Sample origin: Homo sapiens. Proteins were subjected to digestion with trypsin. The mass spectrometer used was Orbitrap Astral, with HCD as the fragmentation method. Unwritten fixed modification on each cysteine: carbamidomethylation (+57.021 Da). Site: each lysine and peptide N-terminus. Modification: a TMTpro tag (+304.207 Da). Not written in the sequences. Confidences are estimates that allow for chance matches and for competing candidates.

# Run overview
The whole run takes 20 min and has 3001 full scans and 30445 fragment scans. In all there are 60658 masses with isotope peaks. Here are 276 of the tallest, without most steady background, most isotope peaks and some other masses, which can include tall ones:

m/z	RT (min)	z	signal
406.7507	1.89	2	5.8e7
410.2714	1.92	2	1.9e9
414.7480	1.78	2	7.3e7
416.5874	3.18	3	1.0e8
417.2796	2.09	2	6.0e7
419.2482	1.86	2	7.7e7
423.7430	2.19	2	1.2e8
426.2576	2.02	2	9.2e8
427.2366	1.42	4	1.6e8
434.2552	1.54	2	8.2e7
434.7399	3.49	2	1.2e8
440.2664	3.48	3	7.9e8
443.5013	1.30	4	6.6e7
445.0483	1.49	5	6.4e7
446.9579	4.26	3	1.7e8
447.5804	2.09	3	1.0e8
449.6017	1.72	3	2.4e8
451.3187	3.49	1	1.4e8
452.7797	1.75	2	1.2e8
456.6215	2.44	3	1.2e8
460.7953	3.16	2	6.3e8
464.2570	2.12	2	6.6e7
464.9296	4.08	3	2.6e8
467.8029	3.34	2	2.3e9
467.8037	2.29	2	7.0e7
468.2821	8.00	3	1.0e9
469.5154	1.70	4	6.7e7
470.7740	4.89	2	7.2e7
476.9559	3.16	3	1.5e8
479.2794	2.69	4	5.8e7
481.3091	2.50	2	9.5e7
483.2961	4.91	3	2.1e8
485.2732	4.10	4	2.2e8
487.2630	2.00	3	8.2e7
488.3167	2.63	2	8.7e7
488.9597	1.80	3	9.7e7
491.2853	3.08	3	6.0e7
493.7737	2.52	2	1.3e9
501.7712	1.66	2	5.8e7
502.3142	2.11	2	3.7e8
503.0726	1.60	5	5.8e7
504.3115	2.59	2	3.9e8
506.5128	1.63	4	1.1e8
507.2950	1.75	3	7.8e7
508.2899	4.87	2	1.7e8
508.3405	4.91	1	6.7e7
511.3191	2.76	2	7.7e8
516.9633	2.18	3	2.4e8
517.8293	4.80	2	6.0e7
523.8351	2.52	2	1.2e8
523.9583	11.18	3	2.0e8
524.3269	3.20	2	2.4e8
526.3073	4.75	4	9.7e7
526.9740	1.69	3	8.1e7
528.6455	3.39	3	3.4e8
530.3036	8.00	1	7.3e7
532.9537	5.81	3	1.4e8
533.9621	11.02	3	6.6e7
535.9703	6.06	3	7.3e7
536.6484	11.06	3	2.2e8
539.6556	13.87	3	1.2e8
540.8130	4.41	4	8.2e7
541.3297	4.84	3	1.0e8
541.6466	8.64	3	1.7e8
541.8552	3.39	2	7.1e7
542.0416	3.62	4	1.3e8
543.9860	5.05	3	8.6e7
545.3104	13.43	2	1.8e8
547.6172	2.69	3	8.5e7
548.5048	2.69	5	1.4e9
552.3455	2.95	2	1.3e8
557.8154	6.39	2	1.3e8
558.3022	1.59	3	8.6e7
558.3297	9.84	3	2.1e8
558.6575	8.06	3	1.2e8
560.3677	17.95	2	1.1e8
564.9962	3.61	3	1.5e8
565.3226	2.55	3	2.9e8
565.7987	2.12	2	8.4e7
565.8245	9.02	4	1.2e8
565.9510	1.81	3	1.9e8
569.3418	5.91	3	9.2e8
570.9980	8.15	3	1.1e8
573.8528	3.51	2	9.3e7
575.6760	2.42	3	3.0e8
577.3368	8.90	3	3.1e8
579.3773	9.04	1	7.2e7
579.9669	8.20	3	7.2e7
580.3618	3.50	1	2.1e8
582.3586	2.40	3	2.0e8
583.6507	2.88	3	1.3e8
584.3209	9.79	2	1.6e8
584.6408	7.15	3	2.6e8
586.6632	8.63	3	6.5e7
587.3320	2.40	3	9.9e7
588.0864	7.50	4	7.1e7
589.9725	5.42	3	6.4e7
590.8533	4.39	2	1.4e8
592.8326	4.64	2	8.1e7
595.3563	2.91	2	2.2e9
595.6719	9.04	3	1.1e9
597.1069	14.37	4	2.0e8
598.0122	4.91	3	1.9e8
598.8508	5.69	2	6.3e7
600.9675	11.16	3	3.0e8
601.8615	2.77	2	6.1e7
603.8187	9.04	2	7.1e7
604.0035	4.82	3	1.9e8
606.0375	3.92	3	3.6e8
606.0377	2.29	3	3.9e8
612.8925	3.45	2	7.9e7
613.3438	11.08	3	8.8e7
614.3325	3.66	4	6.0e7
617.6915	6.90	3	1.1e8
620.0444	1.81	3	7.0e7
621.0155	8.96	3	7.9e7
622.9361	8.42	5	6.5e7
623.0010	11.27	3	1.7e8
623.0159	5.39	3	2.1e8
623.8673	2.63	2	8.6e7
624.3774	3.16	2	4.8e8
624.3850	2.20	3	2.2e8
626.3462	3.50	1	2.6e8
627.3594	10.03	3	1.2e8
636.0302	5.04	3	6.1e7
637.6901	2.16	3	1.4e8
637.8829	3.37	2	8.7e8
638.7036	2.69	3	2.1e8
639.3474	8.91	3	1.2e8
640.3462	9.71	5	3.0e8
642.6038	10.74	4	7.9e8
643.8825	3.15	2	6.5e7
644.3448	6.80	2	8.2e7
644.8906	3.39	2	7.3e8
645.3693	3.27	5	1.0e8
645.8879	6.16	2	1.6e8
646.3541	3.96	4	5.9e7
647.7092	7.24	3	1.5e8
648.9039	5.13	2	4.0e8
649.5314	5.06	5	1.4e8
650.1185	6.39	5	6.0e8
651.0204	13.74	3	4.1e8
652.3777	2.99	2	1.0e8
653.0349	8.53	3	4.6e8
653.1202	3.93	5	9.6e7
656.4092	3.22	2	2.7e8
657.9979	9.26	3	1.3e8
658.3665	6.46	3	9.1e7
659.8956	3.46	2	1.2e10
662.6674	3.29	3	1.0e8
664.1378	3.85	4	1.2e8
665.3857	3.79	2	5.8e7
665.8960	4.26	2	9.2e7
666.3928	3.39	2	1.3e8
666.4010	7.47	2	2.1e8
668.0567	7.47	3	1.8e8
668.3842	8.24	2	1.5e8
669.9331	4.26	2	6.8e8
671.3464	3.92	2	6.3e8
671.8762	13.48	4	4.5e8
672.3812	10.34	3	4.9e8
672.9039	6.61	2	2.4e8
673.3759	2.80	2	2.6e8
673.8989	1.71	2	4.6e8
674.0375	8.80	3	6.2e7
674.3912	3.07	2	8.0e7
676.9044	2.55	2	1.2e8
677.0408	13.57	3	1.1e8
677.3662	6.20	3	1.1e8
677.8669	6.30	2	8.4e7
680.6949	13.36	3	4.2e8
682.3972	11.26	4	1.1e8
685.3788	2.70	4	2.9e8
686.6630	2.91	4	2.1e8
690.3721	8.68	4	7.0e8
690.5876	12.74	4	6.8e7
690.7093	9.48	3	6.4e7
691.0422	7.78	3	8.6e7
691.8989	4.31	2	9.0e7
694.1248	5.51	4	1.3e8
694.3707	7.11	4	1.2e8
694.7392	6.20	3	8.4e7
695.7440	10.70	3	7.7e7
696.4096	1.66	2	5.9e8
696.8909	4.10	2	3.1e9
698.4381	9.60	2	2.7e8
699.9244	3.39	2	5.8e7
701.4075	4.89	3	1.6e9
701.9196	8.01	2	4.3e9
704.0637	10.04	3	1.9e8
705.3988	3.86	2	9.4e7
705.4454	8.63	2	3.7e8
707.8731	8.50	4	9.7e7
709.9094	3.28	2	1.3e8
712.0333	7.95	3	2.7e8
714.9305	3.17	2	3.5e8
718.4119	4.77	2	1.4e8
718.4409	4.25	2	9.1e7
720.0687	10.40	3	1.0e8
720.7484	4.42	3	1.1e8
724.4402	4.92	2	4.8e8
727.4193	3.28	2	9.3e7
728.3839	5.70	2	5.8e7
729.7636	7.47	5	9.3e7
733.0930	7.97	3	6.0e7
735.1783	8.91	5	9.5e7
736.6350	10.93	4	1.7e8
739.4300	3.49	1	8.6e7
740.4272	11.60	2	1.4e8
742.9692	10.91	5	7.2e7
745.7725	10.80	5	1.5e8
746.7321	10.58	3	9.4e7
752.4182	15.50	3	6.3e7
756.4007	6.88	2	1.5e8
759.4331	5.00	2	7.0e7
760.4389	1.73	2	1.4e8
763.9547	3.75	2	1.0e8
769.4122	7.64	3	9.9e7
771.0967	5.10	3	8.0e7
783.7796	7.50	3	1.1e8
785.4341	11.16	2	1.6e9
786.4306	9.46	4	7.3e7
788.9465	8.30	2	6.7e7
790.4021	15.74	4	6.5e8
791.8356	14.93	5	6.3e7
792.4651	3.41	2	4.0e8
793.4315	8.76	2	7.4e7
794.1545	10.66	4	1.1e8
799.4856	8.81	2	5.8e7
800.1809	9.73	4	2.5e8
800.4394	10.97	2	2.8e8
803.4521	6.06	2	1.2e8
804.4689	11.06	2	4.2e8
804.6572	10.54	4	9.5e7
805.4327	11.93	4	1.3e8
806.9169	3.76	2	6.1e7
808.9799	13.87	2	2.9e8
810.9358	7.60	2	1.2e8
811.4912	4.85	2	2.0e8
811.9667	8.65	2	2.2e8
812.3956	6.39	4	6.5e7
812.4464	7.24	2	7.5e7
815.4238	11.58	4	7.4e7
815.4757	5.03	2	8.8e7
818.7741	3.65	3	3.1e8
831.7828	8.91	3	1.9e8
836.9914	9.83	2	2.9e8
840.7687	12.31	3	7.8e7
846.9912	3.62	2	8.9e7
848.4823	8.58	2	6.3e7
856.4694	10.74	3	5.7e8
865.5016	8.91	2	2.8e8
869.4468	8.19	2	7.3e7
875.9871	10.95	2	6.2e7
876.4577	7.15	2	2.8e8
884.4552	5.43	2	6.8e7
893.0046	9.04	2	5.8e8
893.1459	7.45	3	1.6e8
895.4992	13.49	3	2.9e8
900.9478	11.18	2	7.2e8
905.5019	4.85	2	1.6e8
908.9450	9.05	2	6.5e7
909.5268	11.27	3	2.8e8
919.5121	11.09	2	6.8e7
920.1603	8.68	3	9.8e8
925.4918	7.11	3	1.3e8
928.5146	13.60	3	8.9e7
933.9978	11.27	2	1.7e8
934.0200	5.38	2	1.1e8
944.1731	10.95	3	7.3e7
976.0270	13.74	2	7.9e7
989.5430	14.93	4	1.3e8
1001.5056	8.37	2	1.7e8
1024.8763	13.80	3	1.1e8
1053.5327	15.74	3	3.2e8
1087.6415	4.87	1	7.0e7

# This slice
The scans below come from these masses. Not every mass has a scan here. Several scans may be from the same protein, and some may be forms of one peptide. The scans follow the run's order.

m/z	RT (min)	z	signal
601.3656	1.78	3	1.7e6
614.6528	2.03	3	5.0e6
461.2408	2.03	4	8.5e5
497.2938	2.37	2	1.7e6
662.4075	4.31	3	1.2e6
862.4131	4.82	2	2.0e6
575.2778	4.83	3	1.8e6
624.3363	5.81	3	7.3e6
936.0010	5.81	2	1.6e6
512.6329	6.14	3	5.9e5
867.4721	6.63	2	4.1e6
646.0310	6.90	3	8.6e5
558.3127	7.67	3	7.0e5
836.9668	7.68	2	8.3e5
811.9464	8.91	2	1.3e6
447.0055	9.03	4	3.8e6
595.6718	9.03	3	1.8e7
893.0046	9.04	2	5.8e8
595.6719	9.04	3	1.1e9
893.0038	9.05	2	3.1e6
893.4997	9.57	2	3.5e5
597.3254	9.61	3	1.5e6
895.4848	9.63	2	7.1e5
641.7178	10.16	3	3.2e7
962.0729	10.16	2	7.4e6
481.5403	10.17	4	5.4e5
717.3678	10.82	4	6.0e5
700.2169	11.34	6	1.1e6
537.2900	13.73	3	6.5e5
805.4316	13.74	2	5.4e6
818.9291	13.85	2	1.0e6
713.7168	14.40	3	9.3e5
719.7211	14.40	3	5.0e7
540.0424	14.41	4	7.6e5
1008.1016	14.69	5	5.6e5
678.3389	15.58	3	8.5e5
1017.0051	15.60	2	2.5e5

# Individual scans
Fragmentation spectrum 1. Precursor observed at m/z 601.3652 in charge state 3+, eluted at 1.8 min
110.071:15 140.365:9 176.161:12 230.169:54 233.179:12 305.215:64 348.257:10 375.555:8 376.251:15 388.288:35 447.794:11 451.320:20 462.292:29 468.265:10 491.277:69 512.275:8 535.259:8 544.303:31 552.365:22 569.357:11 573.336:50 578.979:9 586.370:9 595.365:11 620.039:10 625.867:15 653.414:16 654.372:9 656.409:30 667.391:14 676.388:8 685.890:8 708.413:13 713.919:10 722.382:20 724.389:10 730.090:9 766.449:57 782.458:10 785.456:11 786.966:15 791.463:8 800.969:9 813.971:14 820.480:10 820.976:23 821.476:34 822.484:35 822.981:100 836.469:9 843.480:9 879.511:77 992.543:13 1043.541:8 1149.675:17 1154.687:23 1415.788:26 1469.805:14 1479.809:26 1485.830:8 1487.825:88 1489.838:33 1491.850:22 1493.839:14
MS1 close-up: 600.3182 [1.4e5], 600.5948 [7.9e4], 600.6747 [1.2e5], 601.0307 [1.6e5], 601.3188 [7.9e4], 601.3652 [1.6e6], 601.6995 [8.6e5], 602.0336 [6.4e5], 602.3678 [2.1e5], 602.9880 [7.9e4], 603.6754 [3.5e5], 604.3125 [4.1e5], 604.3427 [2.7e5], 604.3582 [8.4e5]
Peptide call: ADKPETTK
ID confidence: high
Source protein: Alpha-1-acid glycoprotein 1 (ORM1, P02763) (or a close relative)
Ions assigned:
m/z 305.215: cleaved tag
m/z 348.257: a1
m/z 376.251: b1
m/z 451.320: y1
m/z 462.292: b3++
m/z 491.277: b2
m/z 552.365: y2
m/z 595.365: precursor-H2O+++
m/z 625.867: b6++
m/z 653.414: y3
m/z 656.409: y6++
m/z 667.391: b7-H2O++
m/z 676.388: b7++
m/z 713.919: y7++
m/z 782.458: y4
m/z 879.511: y5
m/z 1149.675: b5

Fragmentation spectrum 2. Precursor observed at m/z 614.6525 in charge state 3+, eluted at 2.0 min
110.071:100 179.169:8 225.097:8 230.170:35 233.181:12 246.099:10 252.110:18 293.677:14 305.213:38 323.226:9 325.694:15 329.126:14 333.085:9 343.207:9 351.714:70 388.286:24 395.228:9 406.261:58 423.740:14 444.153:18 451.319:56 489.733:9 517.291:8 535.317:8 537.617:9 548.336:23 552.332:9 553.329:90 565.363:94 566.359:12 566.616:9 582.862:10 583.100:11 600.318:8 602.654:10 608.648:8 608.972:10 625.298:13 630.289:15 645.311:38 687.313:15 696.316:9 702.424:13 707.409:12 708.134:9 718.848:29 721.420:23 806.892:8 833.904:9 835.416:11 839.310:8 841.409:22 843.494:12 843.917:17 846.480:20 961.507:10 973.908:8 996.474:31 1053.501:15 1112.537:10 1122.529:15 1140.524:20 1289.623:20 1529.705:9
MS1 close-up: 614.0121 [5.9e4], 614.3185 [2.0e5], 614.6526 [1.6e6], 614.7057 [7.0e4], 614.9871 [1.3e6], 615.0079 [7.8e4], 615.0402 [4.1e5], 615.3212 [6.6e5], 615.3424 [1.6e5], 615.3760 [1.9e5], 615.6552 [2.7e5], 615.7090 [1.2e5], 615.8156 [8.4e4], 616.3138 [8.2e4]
Peptide call: TFPACDGSHNK
ID confidence: high
Source protein: CDGSH iron-sulfur domain-containing protein 2 (CISD2, Q8N5K1)
Ions assigned:
m/z 110.071: immonium H
m/z 225.097: internal-SH
m/z 252.110: internal-HN
m/z 305.213: cleaved tag
m/z 329.126: internal-PAC
m/z 333.085: internal-CDG
m/z 351.714: y3++
m/z 395.228: y4++
m/z 406.261: b1
m/z 423.740: y5++
m/z 444.153: internal-PACD
m/z 451.319: y1
m/z 535.317: b2-H2O
m/z 548.336: y2-NH3
m/z 553.329: b2
m/z 565.363: y2
m/z 608.648: precursor-H2O+++
m/z 608.972: precursor-NH3+++
m/z 630.289: b9-H2O++
m/z 645.311: y9++
m/z 687.313: b10-H2O++
m/z 696.316: b10++
m/z 702.424: y3
m/z 718.848: y10++
m/z 721.420: b4
m/z 846.480: y5
m/z 961.507: y6
m/z 996.474: b6
m/z 1053.501: b7
m/z 1112.537: a8
m/z 1122.529: b8-H2O
m/z 1140.524: b8
m/z 1289.623: y9

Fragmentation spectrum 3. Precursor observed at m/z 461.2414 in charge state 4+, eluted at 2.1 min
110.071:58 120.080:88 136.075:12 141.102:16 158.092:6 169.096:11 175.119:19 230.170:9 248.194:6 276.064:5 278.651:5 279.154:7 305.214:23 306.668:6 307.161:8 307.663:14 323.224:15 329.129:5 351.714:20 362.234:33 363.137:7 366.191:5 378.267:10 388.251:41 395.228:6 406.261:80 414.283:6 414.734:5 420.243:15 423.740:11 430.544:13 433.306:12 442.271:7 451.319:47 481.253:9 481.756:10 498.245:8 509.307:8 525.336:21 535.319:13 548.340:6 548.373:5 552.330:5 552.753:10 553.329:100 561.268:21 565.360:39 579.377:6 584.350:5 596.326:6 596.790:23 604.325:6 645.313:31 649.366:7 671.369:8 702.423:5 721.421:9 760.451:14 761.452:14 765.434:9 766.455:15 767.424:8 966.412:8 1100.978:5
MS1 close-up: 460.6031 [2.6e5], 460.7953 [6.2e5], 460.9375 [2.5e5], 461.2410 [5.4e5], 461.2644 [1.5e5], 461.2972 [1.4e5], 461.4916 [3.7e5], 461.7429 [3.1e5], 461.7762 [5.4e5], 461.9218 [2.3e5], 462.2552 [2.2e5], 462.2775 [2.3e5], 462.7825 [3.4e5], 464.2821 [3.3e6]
Same neutral mass as scan 2, at another charge and at about the same time. Shared peaks include scan 2's b4, y1, y2, y3, y3++, y4++, y5++ and y9++.
Peptide call: TFPACDGSHNK
ID confidence: high
Source protein: CDGSH iron-sulfur domain-containing protein 2 (CISD2, Q8N5K1)
Ions assigned:
m/z 110.071: immonium H
m/z 120.080: immonium F
m/z 141.102: internal-PA-CO
m/z 169.096: internal-PA
m/z 276.064: internal-CD
m/z 305.214: cleaved tag
m/z 329.129: internal-PAC
m/z 351.714: y3++
m/z 378.267: a1
m/z 395.228: y4++
m/z 406.261: b1
m/z 414.734: y5-H2O++
m/z 423.740: y5++
m/z 430.544: y9+++
m/z 433.306: y1-H2O
m/z 451.319: y1
m/z 481.253: y6++
m/z 481.756: y6++ isotope
m/z 525.336: a2
m/z 535.319: b2-H2O
m/z 548.340: y2-NH3
m/z 552.753: y7-NH3++
m/z 553.329: b2
m/z 561.268: y7++
m/z 565.360: y2
m/z 596.790: y8++
m/z 645.313: y9++
m/z 702.423: y3
m/z 721.421: b4

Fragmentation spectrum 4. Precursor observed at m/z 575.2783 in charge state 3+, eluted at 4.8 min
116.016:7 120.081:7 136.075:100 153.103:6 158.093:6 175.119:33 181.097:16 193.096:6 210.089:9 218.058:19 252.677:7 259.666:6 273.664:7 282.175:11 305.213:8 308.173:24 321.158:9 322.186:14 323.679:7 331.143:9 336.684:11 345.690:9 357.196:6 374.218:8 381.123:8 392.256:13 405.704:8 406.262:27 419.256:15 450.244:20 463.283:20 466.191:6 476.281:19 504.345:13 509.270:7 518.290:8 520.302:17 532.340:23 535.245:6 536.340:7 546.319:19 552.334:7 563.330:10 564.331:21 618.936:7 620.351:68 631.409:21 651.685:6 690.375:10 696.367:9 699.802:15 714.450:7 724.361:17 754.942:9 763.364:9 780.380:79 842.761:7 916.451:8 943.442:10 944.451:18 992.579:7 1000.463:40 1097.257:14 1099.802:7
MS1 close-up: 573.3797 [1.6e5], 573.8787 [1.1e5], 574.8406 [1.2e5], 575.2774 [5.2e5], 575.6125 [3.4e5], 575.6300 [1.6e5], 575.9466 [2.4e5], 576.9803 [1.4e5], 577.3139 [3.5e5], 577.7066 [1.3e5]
Peptide call: TGTCGYCGLQFR
ID confidence: high
Source protein: NADH dehydrogenase [ubiquinone] iron-sulfur protein 6, mitochondrial (NDUFS6, O75380)
Ions assigned:
m/z 120.081: immonium F
m/z 136.075: immonium Y
m/z 158.093: y1-NH3
m/z 175.119: y1
m/z 218.058: internal-CG
m/z 305.213: cleaved tag
m/z 322.186: y2
m/z 331.143: internal-CGL
m/z 381.123: internal-CGY
m/z 406.262: b1
m/z 450.244: y3
m/z 463.283: b2
m/z 536.340: a3
m/z 546.319: b3-H2O
m/z 563.330: y4
m/z 564.331: b3
m/z 620.351: y5
m/z 696.367: a4
m/z 724.361: b4
m/z 763.364: b5-H2O
m/z 780.380: y6
m/z 916.451: a6
m/z 943.442: y7
m/z 944.451: b6
m/z 1000.463: y8

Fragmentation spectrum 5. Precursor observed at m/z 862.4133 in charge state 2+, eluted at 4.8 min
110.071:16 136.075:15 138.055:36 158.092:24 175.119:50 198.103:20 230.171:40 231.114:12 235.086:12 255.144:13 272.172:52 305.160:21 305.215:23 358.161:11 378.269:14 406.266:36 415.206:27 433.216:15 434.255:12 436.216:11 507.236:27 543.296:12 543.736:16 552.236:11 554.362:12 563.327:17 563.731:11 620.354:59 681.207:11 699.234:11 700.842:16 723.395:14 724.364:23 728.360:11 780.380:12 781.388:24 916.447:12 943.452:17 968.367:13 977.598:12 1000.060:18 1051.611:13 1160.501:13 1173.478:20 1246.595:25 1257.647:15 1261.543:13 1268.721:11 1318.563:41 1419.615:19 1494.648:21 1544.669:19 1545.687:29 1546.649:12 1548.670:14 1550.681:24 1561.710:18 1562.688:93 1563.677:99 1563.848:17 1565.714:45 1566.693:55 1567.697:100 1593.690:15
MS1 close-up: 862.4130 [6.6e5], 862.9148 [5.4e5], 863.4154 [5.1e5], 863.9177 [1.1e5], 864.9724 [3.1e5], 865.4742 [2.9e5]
Same neutral mass as scan 4, at another charge and at about the same time. Shared peaks include that scan's b1, b4, y1, y4, y5, y6 and y7.
Peptide call: TGTCGYCGLQFR
ID confidence: high
Source protein: NADH dehydrogenase [ubiquinone] iron-sulfur protein 6, mitochondrial (NDUFS6, O75380)
Ions assigned:
m/z 136.075: immonium Y
m/z 158.092: y1-NH3
m/z 175.119: y1
m/z 305.160: y2-NH3
m/z 305.215: cleaved tag
m/z 378.269: a1
m/z 406.266: b1
m/z 433.216: y3-NH3
m/z 563.327: y4
m/z 620.354: y5
m/z 724.364: b4
m/z 780.380: y6
m/z 781.388: b5
m/z 943.452: y7
m/z 1160.501: y9
m/z 1261.543: y10
m/z 1318.563: y11

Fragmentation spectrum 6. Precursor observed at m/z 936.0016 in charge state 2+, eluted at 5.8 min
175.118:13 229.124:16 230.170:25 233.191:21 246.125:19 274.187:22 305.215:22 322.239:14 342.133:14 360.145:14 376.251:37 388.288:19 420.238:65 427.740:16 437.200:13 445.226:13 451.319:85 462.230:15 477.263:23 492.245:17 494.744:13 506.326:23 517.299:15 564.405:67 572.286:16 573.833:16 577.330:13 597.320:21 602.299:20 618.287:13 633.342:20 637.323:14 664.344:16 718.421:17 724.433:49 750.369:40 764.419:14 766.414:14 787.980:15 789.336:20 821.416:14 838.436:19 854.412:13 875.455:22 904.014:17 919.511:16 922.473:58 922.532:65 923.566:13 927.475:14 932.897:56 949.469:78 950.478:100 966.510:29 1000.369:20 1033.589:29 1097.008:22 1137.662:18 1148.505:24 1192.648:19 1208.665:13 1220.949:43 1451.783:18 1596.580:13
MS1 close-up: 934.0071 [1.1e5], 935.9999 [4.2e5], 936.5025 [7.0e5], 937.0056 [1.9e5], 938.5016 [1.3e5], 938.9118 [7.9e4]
Peptide call: DGWSAQPTCIK
ID confidence: high
Source protein: Complement factor H (CFH, P08603)
Ions assigned:
m/z 305.215: cleaved tag
m/z 420.238: b1
m/z 451.319: y1
m/z 477.263: b2
m/z 564.405: y2
m/z 724.433: y3
m/z 750.369: b4
m/z 821.416: b5
m/z 922.532: y5
m/z 927.475: precursor-NH3++
m/z 949.469: b6
m/z 1208.665: y8
m/z 1451.783: y10

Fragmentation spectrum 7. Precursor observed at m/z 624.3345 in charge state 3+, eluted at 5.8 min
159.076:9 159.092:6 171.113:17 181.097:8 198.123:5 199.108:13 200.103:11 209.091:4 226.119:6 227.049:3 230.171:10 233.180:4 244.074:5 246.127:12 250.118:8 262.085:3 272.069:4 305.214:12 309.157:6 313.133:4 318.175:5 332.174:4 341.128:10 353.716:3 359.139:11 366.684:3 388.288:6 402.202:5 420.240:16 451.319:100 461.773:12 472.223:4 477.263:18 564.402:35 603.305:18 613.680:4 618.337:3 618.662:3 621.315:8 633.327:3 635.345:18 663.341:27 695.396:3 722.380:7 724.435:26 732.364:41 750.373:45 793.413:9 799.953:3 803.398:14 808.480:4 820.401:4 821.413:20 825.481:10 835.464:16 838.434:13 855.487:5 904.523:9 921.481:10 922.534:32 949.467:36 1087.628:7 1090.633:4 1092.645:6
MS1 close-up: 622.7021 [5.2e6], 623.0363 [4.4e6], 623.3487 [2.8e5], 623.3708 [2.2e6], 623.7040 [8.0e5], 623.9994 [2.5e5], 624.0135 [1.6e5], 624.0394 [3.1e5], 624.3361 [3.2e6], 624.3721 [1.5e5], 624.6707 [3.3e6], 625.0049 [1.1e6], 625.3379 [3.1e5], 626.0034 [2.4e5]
Same neutral mass as scan 6, in a different charge state and at about the same time. Shared peaks include scan 6's b2, b4, b5, b6, y1, y2, y3 and y5.
Peptide call: DGWSAQPTCIK
ID confidence: high
Source protein: Complement factor H (CFH, P08603)
Ions assigned:
m/z 159.076: internal-SA
m/z 159.092: immonium W
m/z 171.113: internal-PT-CO
m/z 181.097: internal-PT-H2O
m/z 198.123: internal-QP-CO
m/z 199.108: internal-PT
m/z 200.103: internal-AQ
m/z 226.119: internal-QP
m/z 244.074: internal-TC-H2O
m/z 262.085: internal-TC
m/z 305.214: cleaved tag
m/z 341.128: internal-PTC-H2O
m/z 359.139: internal-PTC
m/z 420.240: b1
m/z 451.319: y1
m/z 461.773: y5++
m/z 472.223: internal-PTCI
m/z 477.263: b2
m/z 564.402: y2
m/z 618.337: precursor-H2O+++
m/z 618.662: precursor-NH3+++
m/z 635.345: a3
m/z 663.341: b3
m/z 722.380: a4
m/z 724.435: y3
m/z 732.364: b4-H2O
m/z 750.373: b4
m/z 793.413: a5
m/z 803.398: b5-H2O
m/z 821.413: b5
m/z 825.481: y4
m/z 904.523: y5-H2O
m/z 922.534: y5
m/z 949.467: b6

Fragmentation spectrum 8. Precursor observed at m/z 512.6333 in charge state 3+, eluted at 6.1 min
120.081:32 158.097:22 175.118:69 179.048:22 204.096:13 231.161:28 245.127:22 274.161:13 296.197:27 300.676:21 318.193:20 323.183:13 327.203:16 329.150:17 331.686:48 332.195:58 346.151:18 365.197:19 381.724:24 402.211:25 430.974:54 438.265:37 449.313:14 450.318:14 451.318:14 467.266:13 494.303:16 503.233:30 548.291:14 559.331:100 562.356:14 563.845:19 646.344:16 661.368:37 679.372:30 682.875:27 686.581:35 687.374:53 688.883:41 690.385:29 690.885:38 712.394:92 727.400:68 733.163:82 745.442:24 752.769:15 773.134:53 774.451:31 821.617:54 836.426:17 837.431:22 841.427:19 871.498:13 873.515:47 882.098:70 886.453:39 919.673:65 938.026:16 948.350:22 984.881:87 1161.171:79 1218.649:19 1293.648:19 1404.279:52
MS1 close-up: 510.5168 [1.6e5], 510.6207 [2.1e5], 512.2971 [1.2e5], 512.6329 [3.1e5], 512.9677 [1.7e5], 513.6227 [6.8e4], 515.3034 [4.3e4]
Peptide call: RSDVLLEPFR
ID confidence: high
Source protein: Alpha-methylacyl-CoA racemase (AMACR, Q9UHK6)
Ions assigned:
m/z 120.081: immonium F
m/z 175.118: y1
m/z 231.161: b1++
m/z 323.183: b3-H2O++
m/z 332.195: b3++
m/z 381.724: b4++
m/z 402.211: y3-NH3
m/z 438.265: b5++
m/z 548.291: y4
m/z 559.331: b7++
m/z 646.344: b3-NH3
m/z 661.368: y5
m/z 774.451: y6
m/z 873.515: y7

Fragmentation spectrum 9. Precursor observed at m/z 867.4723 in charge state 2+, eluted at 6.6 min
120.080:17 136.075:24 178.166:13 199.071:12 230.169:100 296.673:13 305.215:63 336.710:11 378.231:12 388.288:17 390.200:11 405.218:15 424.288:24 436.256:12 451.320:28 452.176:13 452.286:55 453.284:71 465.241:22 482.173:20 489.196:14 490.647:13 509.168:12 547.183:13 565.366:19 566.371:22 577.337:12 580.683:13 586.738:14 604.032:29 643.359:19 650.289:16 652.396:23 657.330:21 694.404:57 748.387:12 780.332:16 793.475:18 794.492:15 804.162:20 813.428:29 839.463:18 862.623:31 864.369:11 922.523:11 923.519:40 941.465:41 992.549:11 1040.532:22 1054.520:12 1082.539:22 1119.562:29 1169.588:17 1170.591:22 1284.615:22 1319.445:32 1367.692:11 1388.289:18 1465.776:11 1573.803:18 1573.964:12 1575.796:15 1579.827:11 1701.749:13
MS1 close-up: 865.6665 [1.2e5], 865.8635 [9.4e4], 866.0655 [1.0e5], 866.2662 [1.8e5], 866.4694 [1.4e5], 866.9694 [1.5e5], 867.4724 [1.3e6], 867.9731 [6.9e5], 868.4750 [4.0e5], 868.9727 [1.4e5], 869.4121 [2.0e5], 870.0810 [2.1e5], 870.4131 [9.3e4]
Peptide call: FIEVECSNK
ID confidence: high
Source protein: Cytosolic non-specific dipeptidase (CNDP2, Q96KP4)
Ions assigned:
m/z 120.080: immonium F
m/z 305.215: cleaved tag
m/z 424.288: a1
m/z 451.320: y1
m/z 452.286: b1
m/z 565.366: b2
m/z 652.396: y3
m/z 694.404: b3
m/z 793.475: b4
m/z 922.523: b5
m/z 941.465: y5
m/z 1040.532: y6
m/z 1082.539: b6
m/z 1169.588: b7
m/z 1170.591: b7 isotope

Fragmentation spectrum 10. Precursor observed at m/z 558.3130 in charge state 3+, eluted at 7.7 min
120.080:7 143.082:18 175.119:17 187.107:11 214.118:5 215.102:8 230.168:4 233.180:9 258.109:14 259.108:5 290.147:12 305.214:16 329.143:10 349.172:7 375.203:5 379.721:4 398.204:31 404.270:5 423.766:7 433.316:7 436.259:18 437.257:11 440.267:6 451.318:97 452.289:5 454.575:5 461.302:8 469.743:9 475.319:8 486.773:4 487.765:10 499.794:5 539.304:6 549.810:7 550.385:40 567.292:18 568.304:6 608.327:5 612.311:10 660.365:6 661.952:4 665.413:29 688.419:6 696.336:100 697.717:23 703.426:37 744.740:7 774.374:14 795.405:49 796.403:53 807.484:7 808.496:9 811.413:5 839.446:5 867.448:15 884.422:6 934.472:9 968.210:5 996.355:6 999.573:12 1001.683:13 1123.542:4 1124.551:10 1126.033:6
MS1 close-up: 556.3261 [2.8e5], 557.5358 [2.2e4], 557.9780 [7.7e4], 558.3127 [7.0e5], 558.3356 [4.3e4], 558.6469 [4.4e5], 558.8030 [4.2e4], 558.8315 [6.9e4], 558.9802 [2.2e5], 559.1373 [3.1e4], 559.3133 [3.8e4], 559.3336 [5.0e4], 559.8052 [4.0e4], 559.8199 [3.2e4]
Peptide call: MMEVAAADVK
ID confidence: high
Source protein: Cytosolic non-specific dipeptidase (CNDP2, Q96KP4)
Ions assigned:
m/z 214.118: internal-AAA
m/z 258.109: internal-AAD
m/z 305.214: cleaved tag
m/z 329.143: internal-AAAD
m/z 436.259: b1
m/z 451.318: y1
m/z 539.304: a2
m/z 550.385: y2
m/z 567.292: b2
m/z 665.413: y3
m/z 696.336: b3
m/z 795.405: b4
m/z 807.484: y5
m/z 1123.542: b8

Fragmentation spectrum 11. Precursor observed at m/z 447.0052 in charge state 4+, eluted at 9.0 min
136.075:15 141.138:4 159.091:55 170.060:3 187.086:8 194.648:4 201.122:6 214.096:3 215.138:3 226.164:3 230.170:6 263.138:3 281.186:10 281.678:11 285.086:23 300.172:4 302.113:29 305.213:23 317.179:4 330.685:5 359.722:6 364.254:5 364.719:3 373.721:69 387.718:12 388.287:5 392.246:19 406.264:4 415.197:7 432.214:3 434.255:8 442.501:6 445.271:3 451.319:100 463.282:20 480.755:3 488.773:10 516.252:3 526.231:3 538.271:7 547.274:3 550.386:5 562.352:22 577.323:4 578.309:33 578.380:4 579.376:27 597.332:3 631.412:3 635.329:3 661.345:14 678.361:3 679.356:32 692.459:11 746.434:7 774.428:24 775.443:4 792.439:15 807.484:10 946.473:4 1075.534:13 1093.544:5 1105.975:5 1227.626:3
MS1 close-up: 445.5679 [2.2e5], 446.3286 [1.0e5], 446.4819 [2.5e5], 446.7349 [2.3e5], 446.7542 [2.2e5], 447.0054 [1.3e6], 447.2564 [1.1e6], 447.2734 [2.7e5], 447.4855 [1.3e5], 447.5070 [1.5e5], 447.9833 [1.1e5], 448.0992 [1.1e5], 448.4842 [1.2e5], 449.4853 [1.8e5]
Peptide call: SADTLWDIQK
ID confidence: high
Source protein: L-lactate dehydrogenase B chain (LDHB, P07195)
Ions assigned:
m/z 159.091: immonium W
m/z 215.138: internal-TL
m/z 226.164: y1++
m/z 281.678: y2-NH3++
m/z 300.172: internal-LW
m/z 302.113: internal-WD
m/z 305.213: cleaved tag
m/z 364.254: a1
m/z 392.246: b1
m/z 415.197: internal-LWD
m/z 442.501: precursor-H2O++++
m/z 445.271: b2-H2O
m/z 451.319: y1
m/z 463.282: b2
m/z 488.773: y5-NH3++
m/z 562.352: y2-NH3
m/z 578.309: b3
m/z 579.376: y2
m/z 661.345: b4-H2O
m/z 679.356: b4
m/z 692.459: y3
m/z 774.428: b5-H2O
m/z 792.439: b5
m/z 807.484: y4
m/z 1075.534: b7-H2O
m/z 1093.544: b7

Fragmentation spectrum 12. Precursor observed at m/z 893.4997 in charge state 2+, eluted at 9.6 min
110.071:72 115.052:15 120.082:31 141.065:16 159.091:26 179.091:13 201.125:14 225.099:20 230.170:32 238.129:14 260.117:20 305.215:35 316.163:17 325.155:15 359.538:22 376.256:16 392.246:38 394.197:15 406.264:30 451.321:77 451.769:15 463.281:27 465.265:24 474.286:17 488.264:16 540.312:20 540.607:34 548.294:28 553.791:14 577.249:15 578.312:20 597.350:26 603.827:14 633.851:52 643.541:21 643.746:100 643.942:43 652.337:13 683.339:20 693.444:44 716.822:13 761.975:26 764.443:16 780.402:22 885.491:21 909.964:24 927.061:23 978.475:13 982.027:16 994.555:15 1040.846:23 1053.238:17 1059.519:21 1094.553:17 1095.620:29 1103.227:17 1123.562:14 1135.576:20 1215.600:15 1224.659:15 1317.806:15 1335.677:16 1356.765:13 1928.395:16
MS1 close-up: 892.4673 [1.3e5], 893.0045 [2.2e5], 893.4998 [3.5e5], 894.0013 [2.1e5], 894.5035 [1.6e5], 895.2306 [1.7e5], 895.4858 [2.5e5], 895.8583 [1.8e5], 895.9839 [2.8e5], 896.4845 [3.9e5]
Against scan 11, the neutral mass is about 0.99 Da heavier. Shared peaks include that scan's b1, b2, b3 and y1. Shifted by that mass: that scan's y3 to 693.444.
Peptide call: SADTLWDIQ[Deamidated]K
ID confidence: high
Source protein: L-lactate dehydrogenase B chain (LDHB, P07195)
Ions assigned:
m/z 159.091: immonium W
m/z 305.215: cleaved tag
m/z 392.246: b1
m/z 451.321: y1
m/z 463.281: b2
m/z 578.312: b3
m/z 693.444: y3
m/z 994.555: y5
m/z 1335.677: b9

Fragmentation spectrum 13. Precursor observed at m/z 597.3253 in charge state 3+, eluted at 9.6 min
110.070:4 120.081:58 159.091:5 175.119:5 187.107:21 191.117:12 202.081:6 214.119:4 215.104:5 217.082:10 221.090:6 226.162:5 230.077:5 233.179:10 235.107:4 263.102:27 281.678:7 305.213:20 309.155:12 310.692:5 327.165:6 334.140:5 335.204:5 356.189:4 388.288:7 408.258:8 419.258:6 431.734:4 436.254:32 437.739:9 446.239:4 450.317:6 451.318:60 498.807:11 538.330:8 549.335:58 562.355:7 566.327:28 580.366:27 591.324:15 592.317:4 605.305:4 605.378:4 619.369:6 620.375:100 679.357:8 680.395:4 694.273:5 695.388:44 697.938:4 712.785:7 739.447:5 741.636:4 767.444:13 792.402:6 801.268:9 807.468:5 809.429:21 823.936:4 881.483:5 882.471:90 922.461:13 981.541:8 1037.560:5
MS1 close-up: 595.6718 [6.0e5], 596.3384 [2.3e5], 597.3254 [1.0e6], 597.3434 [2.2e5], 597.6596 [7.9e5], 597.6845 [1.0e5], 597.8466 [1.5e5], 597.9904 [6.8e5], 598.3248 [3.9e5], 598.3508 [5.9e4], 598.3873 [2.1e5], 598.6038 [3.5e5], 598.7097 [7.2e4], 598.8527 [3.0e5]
Peptide call: MLAFDVNDEK
ID confidence: high
Source protein: Alpha-1-acid glycoprotein 1 (ORM1, P02763)
Ions assigned:
m/z 120.081: immonium F
m/z 187.107: internal-DV-CO
m/z 202.081: internal-ND-CO
m/z 214.119: internal-VN
m/z 215.104: internal-DV
m/z 226.162: y1++
m/z 230.077: internal-ND
m/z 235.107: internal-FD-CO
m/z 263.102: internal-FD
m/z 281.678: y2-H2O++
m/z 305.213: cleaved tag
m/z 334.140: internal-AFD
m/z 408.258: a1
m/z 436.254: b1
m/z 446.239: y5-NH3++
m/z 451.318: y1
m/z 549.335: b2
m/z 562.355: y2-H2O
m/z 580.366: y2
m/z 591.324: precursor-H2O+++
m/z 620.375: b3
m/z 695.388: y3
m/z 739.447: a4
m/z 767.444: b4
m/z 792.402: y4-NH3
m/z 809.429: y4
m/z 882.471: b5
m/z 981.541: b6

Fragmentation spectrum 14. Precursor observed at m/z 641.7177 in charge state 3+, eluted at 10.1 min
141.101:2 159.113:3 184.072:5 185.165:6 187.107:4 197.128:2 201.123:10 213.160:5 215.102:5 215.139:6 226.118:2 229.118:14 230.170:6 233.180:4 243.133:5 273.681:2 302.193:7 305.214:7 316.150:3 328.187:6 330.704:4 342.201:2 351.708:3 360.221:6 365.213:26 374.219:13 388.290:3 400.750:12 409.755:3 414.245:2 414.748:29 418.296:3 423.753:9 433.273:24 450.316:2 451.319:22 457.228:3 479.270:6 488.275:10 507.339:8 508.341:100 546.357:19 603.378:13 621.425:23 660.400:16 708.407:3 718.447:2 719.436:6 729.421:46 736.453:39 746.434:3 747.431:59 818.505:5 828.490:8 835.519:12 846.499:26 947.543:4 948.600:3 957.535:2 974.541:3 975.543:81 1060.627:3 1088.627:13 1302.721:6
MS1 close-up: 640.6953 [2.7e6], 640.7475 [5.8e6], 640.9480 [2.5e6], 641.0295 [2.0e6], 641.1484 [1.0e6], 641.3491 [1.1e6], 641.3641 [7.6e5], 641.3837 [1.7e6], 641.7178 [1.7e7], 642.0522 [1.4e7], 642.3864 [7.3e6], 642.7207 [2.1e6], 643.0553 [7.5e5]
Peptide call: QLGGSVELVDIGK
ID confidence: high
Source protein: Cytosolic non-specific dipeptidase (CNDP2, Q96KP4)
Ions assigned:
m/z 159.113: internal-SV-CO
m/z 185.165: internal-LV-CO
m/z 187.107: internal-SV
m/z 201.123: internal-VE-CO
m/z 213.160: internal-LV
m/z 215.102: internal-VD
m/z 215.139: internal-EL-CO
m/z 229.118: internal-VE
m/z 243.133: internal-EL
m/z 305.214: cleaved tag
m/z 316.150: internal-SVE
m/z 328.187: internal-LVD
m/z 342.201: internal-VEL
m/z 409.755: y5-NH3++
m/z 433.273: b1
m/z 451.319: y1
m/z 457.228: internal-ELVD
m/z 508.341: y2
m/z 546.357: b2
m/z 603.378: b3
m/z 621.425: y3
m/z 660.400: b4
m/z 718.447: y4-H2O
m/z 719.436: a5
m/z 729.421: b5-H2O
m/z 736.453: y4
m/z 747.431: b5
m/z 818.505: a6
m/z 828.490: b6-H2O
m/z 835.519: y5
m/z 846.499: b6
m/z 947.543: a7
m/z 948.600: y6
m/z 957.535: b7-H2O
m/z 975.543: b7
m/z 1060.627: y7-NH3
m/z 1088.627: b8
m/z 1302.721: b10

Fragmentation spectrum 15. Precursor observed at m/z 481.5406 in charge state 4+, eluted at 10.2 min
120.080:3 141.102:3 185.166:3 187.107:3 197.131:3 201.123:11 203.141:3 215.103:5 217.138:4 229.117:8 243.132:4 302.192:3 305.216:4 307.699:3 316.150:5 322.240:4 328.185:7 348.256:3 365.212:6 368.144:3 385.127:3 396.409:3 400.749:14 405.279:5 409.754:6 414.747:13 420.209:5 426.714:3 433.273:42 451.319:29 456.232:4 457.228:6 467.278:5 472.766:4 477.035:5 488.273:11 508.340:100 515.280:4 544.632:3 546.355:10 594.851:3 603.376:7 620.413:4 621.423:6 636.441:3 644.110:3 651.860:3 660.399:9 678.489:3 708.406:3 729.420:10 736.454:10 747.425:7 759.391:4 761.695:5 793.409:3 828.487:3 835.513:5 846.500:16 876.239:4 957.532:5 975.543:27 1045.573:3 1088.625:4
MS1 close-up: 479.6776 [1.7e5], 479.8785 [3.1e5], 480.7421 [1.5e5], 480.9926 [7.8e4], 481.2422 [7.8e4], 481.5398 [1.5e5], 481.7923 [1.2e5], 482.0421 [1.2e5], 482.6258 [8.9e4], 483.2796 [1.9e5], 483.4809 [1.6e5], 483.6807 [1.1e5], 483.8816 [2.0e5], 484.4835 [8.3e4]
Same neutral mass as scan 14, in a different charge state and at about the same time. Recurring here: that scan's b6, b7, b8, y1, y2, y3, y4 and y5.
Peptide call: QLGGSVELVDIGK
ID confidence: high
Source protein: Cytosolic non-specific dipeptidase (CNDP2, Q96KP4)
Ions assigned:
m/z 187.107: internal-SV
m/z 201.123: internal-VE-CO
m/z 215.103: internal-VD
m/z 229.117: internal-VE
m/z 243.132: internal-EL
m/z 305.216: cleaved tag
m/z 316.150: internal-SVE
m/z 328.185: internal-LVD
m/z 405.279: a1
m/z 409.754: y5-NH3++
m/z 433.273: b1
m/z 451.319: y1
m/z 457.228: internal-ELVD
m/z 477.035: precursor-H2O++++
m/z 508.340: y2
m/z 546.355: b2
m/z 603.376: b3
m/z 621.423: y3
m/z 660.399: b4
m/z 729.420: b5-H2O
m/z 736.454: y4
m/z 747.425: b5
m/z 828.487: b6-H2O
m/z 835.513: y5
m/z 846.500: b6
m/z 957.532: b7-H2O
m/z 975.543: b7
m/z 1088.625: b8

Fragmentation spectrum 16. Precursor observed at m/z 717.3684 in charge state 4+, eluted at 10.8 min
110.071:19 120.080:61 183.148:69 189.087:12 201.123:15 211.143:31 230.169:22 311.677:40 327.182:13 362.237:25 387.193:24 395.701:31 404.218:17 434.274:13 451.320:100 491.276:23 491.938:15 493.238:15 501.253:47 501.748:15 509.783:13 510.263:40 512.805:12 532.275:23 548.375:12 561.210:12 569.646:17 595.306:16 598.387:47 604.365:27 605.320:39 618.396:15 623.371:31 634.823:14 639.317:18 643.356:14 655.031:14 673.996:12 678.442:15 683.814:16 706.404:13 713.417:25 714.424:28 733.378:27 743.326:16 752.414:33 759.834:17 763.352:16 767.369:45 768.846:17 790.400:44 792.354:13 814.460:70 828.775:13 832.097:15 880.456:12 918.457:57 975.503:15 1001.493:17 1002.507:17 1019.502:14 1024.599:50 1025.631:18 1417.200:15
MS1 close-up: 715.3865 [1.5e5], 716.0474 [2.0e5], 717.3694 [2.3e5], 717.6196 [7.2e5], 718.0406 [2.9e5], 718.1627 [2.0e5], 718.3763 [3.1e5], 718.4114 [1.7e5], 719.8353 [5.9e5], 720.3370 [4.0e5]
Peptide call: GENQGQTFTCGSALSPITDFK
ID confidence: high
Source protein: A-type potassium channel modulatory protein DPP6 (DPP6, P42658)
Ions assigned:
m/z 120.080: immonium F
m/z 362.237: b1
m/z 451.320: y1
m/z 491.276: b2
m/z 512.805: y6++
m/z 598.387: y2
m/z 605.320: b3
m/z 713.417: y3
m/z 733.378: b4
m/z 790.400: b5
m/z 814.460: y4
m/z 918.457: b6
m/z 1001.493: b7-H2O
m/z 1019.502: b7
m/z 1024.599: y6

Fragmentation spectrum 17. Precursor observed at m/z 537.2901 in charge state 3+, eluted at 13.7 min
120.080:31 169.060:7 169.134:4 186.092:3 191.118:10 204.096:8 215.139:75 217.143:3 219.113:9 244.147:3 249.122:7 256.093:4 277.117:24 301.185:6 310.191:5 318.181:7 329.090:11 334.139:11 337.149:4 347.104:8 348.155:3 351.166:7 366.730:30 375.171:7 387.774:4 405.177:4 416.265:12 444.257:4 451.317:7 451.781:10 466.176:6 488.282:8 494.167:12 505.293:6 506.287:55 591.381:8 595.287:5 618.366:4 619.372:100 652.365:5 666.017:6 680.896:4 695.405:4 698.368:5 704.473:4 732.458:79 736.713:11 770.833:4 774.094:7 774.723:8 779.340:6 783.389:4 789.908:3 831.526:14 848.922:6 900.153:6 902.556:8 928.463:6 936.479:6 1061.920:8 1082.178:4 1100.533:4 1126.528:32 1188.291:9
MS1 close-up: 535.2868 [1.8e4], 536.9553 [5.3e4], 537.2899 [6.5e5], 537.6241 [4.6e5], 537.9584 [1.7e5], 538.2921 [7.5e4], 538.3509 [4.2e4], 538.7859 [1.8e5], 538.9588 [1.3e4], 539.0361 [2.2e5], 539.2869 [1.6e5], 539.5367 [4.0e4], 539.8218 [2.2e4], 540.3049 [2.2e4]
Peptide call: GGSLIVAFEGCPV
ID confidence: high
Source protein: Destrin (DSTN, P60981)
Ions assigned:
m/z 120.080: immonium F
m/z 191.118: internal-AF-CO
m/z 215.139: y2
m/z 219.113: internal-AF
m/z 249.122: internal-FE-CO
m/z 277.117: internal-FE
m/z 318.181: internal-VAF
m/z 329.090: internal-EGC-H2O
m/z 334.139: internal-FEG
m/z 347.104: internal-EGC
m/z 348.155: internal-AFE
m/z 375.171: y3
m/z 405.177: internal-AFEG
m/z 488.282: b3-H2O
m/z 494.167: internal-FEGC
m/z 506.287: b3
m/z 591.381: a4
m/z 619.372: b4
m/z 732.458: b5
m/z 779.340: y7
m/z 831.526: b6
m/z 902.556: b7

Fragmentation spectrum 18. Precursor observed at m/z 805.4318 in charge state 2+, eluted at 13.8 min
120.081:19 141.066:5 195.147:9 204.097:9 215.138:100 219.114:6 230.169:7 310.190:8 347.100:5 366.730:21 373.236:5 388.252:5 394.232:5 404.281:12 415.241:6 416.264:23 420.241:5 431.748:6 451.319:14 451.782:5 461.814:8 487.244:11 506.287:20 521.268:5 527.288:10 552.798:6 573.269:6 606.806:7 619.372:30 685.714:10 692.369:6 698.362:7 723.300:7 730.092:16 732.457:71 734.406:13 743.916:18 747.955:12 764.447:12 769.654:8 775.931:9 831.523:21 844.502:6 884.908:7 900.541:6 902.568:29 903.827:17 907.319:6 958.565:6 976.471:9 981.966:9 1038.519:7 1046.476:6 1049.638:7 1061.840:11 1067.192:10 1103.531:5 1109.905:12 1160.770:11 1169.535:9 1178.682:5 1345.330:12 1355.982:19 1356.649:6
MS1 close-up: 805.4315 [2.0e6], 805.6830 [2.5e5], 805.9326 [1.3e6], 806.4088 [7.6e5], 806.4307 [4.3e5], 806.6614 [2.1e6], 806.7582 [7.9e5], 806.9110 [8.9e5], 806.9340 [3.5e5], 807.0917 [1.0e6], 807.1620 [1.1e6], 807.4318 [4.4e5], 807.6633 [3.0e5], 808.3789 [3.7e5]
Same neutral mass as scan 17, at another charge and at about the same time. Recurring here: that scan's b3, b4, b5, b6, b7 and y2.
Peptide call: GGSLIVAFEGCPV
ID confidence: high
Source protein: Destrin (DSTN, P60981)
Ions assigned:
m/z 120.081: immonium F
m/z 215.138: y2
m/z 347.100: internal-EGC
m/z 506.287: b3
m/z 619.372: b4
m/z 732.457: b5
m/z 831.523: b6
m/z 902.568: b7
m/z 1049.638: b8
m/z 1178.682: b9

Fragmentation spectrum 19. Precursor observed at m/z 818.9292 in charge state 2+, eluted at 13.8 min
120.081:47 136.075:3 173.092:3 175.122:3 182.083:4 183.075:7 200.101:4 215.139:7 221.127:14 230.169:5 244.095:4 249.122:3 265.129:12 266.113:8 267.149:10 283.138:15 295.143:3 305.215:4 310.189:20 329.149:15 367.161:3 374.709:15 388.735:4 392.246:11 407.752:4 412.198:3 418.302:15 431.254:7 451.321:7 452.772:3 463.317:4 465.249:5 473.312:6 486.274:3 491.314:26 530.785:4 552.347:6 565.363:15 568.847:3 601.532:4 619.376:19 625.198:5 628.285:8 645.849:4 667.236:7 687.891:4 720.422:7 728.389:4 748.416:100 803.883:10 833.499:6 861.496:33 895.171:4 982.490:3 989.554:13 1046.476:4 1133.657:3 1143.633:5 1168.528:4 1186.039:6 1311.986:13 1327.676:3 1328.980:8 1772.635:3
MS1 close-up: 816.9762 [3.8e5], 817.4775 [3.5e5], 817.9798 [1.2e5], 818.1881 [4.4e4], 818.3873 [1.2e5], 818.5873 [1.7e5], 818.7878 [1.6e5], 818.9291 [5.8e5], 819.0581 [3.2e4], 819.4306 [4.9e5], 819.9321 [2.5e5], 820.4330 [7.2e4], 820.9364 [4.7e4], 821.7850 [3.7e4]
Peptide call: SVQEIQATFFY
ID confidence: high
Source protein: Alpha-1-acid glycoprotein 1 (ORM1, P02763) (or a close relative)
Ions assigned:
m/z 120.081: immonium F
m/z 136.075: immonium Y
m/z 173.092: internal-AT
m/z 182.083: y1
m/z 200.101: internal-QA
m/z 221.127: internal-TF-CO
m/z 249.122: internal-TF
m/z 267.149: internal-FF-CO
m/z 295.143: internal-FF
m/z 305.215: cleaved tag
m/z 329.149: y2
m/z 392.246: b1
m/z 463.317: a2
m/z 473.312: b2-H2O
m/z 491.314: b2
m/z 619.376: b3
m/z 720.422: a4
m/z 748.416: b4
m/z 833.499: a5
m/z 861.496: b5
m/z 989.554: b6
m/z 1143.633: b8-H2O

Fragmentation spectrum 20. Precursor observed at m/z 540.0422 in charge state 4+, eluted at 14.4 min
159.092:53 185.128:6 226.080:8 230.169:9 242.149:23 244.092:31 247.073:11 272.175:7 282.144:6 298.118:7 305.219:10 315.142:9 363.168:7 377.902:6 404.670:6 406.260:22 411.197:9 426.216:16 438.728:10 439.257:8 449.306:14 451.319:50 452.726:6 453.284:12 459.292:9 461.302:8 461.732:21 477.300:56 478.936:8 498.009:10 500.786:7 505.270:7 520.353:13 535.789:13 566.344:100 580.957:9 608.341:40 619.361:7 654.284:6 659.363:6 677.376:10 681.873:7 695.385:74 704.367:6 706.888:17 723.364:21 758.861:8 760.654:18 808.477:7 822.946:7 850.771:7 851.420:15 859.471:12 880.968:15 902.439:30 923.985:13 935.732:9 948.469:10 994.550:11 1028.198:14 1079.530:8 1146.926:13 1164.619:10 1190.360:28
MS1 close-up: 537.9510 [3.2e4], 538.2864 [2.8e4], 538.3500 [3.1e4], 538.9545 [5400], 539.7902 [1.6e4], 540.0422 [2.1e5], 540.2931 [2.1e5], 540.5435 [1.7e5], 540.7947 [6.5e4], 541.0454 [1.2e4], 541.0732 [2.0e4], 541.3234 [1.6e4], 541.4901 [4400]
Peptide call: TAMDQALQWLEDK
ID confidence: high
Source protein: Glutathione S-transferase theta-2B (GSTT2B, P0CG30) (or a close relative)
Ions assigned:
m/z 159.092: immonium W
m/z 185.128: internal-AL
m/z 242.149: internal-LQ
m/z 244.092: internal-DQ
m/z 247.073: internal-MD
m/z 315.142: internal-QW
m/z 406.260: b1
m/z 438.728: y12++++
m/z 449.306: a2
m/z 451.319: y1
m/z 459.292: b2-H2O
m/z 477.300: b2
m/z 535.789: precursor-NH3++++
m/z 566.344: y2
m/z 608.341: b3
m/z 677.376: y3-H2O
m/z 695.385: y3
m/z 723.364: b4
m/z 808.477: y4
m/z 851.420: b5
m/z 994.550: y5

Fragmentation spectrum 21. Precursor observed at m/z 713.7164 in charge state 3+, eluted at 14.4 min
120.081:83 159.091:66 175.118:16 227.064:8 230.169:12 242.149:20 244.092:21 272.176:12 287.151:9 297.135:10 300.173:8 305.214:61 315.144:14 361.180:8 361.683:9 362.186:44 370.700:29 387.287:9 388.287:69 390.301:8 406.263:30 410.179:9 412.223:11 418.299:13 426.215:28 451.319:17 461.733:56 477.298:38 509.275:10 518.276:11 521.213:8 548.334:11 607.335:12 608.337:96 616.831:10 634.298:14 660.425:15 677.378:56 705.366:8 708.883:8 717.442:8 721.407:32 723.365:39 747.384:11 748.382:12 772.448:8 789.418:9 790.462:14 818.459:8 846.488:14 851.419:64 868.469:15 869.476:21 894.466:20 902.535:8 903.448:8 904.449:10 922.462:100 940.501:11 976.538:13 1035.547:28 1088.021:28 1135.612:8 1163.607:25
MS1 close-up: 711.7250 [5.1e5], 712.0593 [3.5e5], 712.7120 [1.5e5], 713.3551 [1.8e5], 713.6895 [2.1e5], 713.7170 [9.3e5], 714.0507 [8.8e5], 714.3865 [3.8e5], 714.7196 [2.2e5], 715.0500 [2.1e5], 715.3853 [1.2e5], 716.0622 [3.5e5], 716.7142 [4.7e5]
Relative to scan 20, the neutral mass is about 18.01 Da lighter. The peaks in common include that scan's b1, b2, b3, b4, b5 and y1. Moved by the same mass: that scan's y2 to 548.334, y3 to 677.378, y4 to 790.462, y5 to 976.538.
Peptide call: TAMDQALQWLED[Dehydrated]K
ID confidence: medium
Next best: TAMDQALQWLE[Dehydrated]DK (very low)
Source protein: Glutathione S-transferase theta-2B (GSTT2B, P0CG30) (or a close relative)
Ions assigned under the best match:
m/z 159.091: immonium W
m/z 227.064: internal-ED[Dehydrated]
m/z 242.149: internal-LQ
m/z 244.092: internal-DQ
m/z 272.176: internal-WL-CO
m/z 287.151: internal-QW-CO
m/z 300.173: internal-WL
m/z 305.214: cleaved tag
m/z 315.144: internal-QW
m/z 406.263: b1
m/z 451.319: y1
m/z 477.298: b2
m/z 548.334: y2
m/z 608.337: b3
m/z 677.378: y3
m/z 708.883: y9++
m/z 723.365: b4
m/z 772.448: y4-H2O
m/z 790.462: y4
m/z 851.419: b5
m/z 894.466: a6
m/z 904.449: b6-H2O
m/z 922.462: b6
m/z 976.538: y5
m/z 1035.547: b7
m/z 1135.612: a8
m/z 1163.607: b8

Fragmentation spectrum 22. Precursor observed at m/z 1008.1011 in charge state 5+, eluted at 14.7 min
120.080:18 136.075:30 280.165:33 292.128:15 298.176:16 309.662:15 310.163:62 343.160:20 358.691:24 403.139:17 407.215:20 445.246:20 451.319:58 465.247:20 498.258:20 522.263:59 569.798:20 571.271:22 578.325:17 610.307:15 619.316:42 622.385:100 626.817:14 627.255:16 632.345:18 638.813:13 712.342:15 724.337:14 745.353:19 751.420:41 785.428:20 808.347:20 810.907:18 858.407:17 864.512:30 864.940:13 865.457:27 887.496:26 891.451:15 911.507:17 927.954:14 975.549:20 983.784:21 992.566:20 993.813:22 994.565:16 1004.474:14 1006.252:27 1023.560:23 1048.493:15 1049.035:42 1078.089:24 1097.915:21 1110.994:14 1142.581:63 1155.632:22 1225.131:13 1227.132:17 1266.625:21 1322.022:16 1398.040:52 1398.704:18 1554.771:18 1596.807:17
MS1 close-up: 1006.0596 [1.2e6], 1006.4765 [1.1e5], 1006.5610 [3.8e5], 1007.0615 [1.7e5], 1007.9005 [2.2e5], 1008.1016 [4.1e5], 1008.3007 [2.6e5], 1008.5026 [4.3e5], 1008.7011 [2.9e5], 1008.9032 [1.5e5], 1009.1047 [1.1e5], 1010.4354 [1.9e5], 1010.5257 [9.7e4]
Peptide call: CGPPPPIDNGDITSFPLSVYAPASSVEYQCQNLYQLEGNK with an M+2 precursor
ID confidence: fairly high
Source protein: Complement factor H (CFH, P08603) (or a close relative)
Ions assigned:
m/z 120.080: immonium F
m/z 136.075: immonium Y
m/z 280.165: internal-PLS-H2O
m/z 298.176: internal-PLS
m/z 343.160: internal-IDN
m/z 403.139: internal-CQN
m/z 445.246: internal-SFPL
m/z 451.319: y1
m/z 465.247: b1
m/z 522.263: b2
m/z 569.798: y7-NH3++
m/z 571.271: internal-PASSVE
m/z 578.325: y7++
m/z 619.316: b3
m/z 622.385: y3
m/z 751.420: y4
m/z 864.512: y5
m/z 891.451: y12-NH3++
m/z 975.549: y6-NH3
m/z 992.566: y6
m/z 1023.560: b7
m/z 1155.632: y7
m/z 1266.625: y19++

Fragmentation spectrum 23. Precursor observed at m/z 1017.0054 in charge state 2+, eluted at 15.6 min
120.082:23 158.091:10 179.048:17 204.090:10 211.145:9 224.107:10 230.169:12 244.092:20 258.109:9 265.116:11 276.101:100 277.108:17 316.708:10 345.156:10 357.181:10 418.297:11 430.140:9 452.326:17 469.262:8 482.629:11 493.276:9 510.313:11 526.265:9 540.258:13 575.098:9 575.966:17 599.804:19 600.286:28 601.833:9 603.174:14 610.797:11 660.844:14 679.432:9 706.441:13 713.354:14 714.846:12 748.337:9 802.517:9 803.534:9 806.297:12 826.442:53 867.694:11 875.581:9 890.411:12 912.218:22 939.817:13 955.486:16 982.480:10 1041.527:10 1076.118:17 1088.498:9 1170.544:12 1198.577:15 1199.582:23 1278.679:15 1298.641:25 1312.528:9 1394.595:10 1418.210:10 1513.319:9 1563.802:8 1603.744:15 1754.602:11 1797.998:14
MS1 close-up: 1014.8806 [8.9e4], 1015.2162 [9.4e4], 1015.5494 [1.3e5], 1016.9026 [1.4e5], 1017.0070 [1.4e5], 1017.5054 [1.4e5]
Peptide call: GMYGIENEVFLSLPC
ID confidence: high
Source protein: L-lactate dehydrogenase B chain (LDHB, P07195)
Ions assigned:
m/z 120.082: immonium F
m/z 179.048: y1
m/z 276.101: y2
m/z 493.276: b2
m/z 713.354: b4
m/z 826.442: b5
m/z 955.486: b6
m/z 1198.577: b8

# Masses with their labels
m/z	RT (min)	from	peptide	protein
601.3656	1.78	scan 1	ADKPETTK	ORM1 (or a close relative)
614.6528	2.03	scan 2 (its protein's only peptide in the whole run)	TFPACDGSHNK	CISD2 (rests on one peptide)
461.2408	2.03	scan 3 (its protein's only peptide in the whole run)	TFPACDGSHNK	CISD2 (rests on one peptide)
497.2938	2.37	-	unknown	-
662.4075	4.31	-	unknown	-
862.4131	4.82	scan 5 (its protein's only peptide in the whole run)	TGTCGYCGLQFR	NDUFS6 (rests on one peptide)
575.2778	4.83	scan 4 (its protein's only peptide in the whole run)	TGTCGYCGLQFR	NDUFS6 (rests on one peptide)
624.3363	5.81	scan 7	DGWSAQPTCIK	CFH
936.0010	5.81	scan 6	DGWSAQPTCIK	CFH
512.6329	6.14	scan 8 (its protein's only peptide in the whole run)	RSDVLLEPFR	AMACR (rests on one peptide)
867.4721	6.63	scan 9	FIEVECSNK	CNDP2
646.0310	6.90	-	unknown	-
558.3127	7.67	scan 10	MMEVAAADVK	CNDP2
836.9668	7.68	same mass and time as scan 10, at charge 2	MMEVAAADVK	CNDP2
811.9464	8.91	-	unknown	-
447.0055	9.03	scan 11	SADTLWDIQK	LDHB
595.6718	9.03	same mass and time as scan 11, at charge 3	SADTLWDIQK	LDHB
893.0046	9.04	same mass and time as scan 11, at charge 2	SADTLWDIQK	LDHB
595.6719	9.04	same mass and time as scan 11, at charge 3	SADTLWDIQK	LDHB
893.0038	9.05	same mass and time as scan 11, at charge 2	SADTLWDIQK	LDHB
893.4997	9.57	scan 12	SADTLWDIQ[Deamidated]K	LDHB
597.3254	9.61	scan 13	MLAFDVNDEK	ORM1
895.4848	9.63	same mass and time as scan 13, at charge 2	MLAFDVNDEK	ORM1
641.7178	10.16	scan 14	QLGGSVELVDIGK	CNDP2
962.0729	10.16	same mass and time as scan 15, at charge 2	QLGGSVELVDIGK	CNDP2
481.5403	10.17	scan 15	QLGGSVELVDIGK	CNDP2
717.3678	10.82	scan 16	GENQGQTFTCGSALSPITDFK	DPP6
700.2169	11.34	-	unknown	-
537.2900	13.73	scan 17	GGSLIVAFEGCPV	DSTN
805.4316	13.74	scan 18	GGSLIVAFEGCPV	DSTN
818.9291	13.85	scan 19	SVQEIQATFFY	ORM1 (or a close relative)
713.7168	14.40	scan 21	TAMDQALQWLED[Dehydrated]K (site uncertain)	GSTT2B (or a close relative)
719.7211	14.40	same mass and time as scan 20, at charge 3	TAMDQALQWLEDK	GSTT2B (or a close relative)
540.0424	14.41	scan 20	TAMDQALQWLEDK	GSTT2B (or a close relative)
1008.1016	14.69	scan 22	CGPPPPIDNGDITSFPLSVYAPASSVEYQCQNLYQLEGNK with an M+2 precursor	CFH (or a close relative)
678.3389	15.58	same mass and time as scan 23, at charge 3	GMYGIENEVFLSLPC	LDHB
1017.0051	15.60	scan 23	GMYGIENEVFLSLPC	LDHB

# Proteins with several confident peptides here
- Scans 1, 13 and 19: 3 peptides of Alpha-1-acid glycoprotein 1 (ORM1, P02763). These scans cover residues 58-68, 129-138 and 146-153 of its 201 residues. 2 of the peptides could also come from a close relative.
- Scans 6, 7 and 22: 2 peptides of Complement factor H (CFH, P08603). These scans cover residues 497-507 and 1109-1148 of its 1231 residues. 1 of the peptides could also come from a close relative.
- Scans 9, 10, 14 and 15: 3 peptides of Cytosolic non-specific dipeptidase (CNDP2, Q96KP4). These scans cover residues 44-66 and 217-225 of its 475 residues.
- Scans 11, 12 and 23: 2 peptides of L-lactate dehydrogenase B chain (LDHB, P07195). These scans cover residues 280-294 and 320-329 of its 334 residues.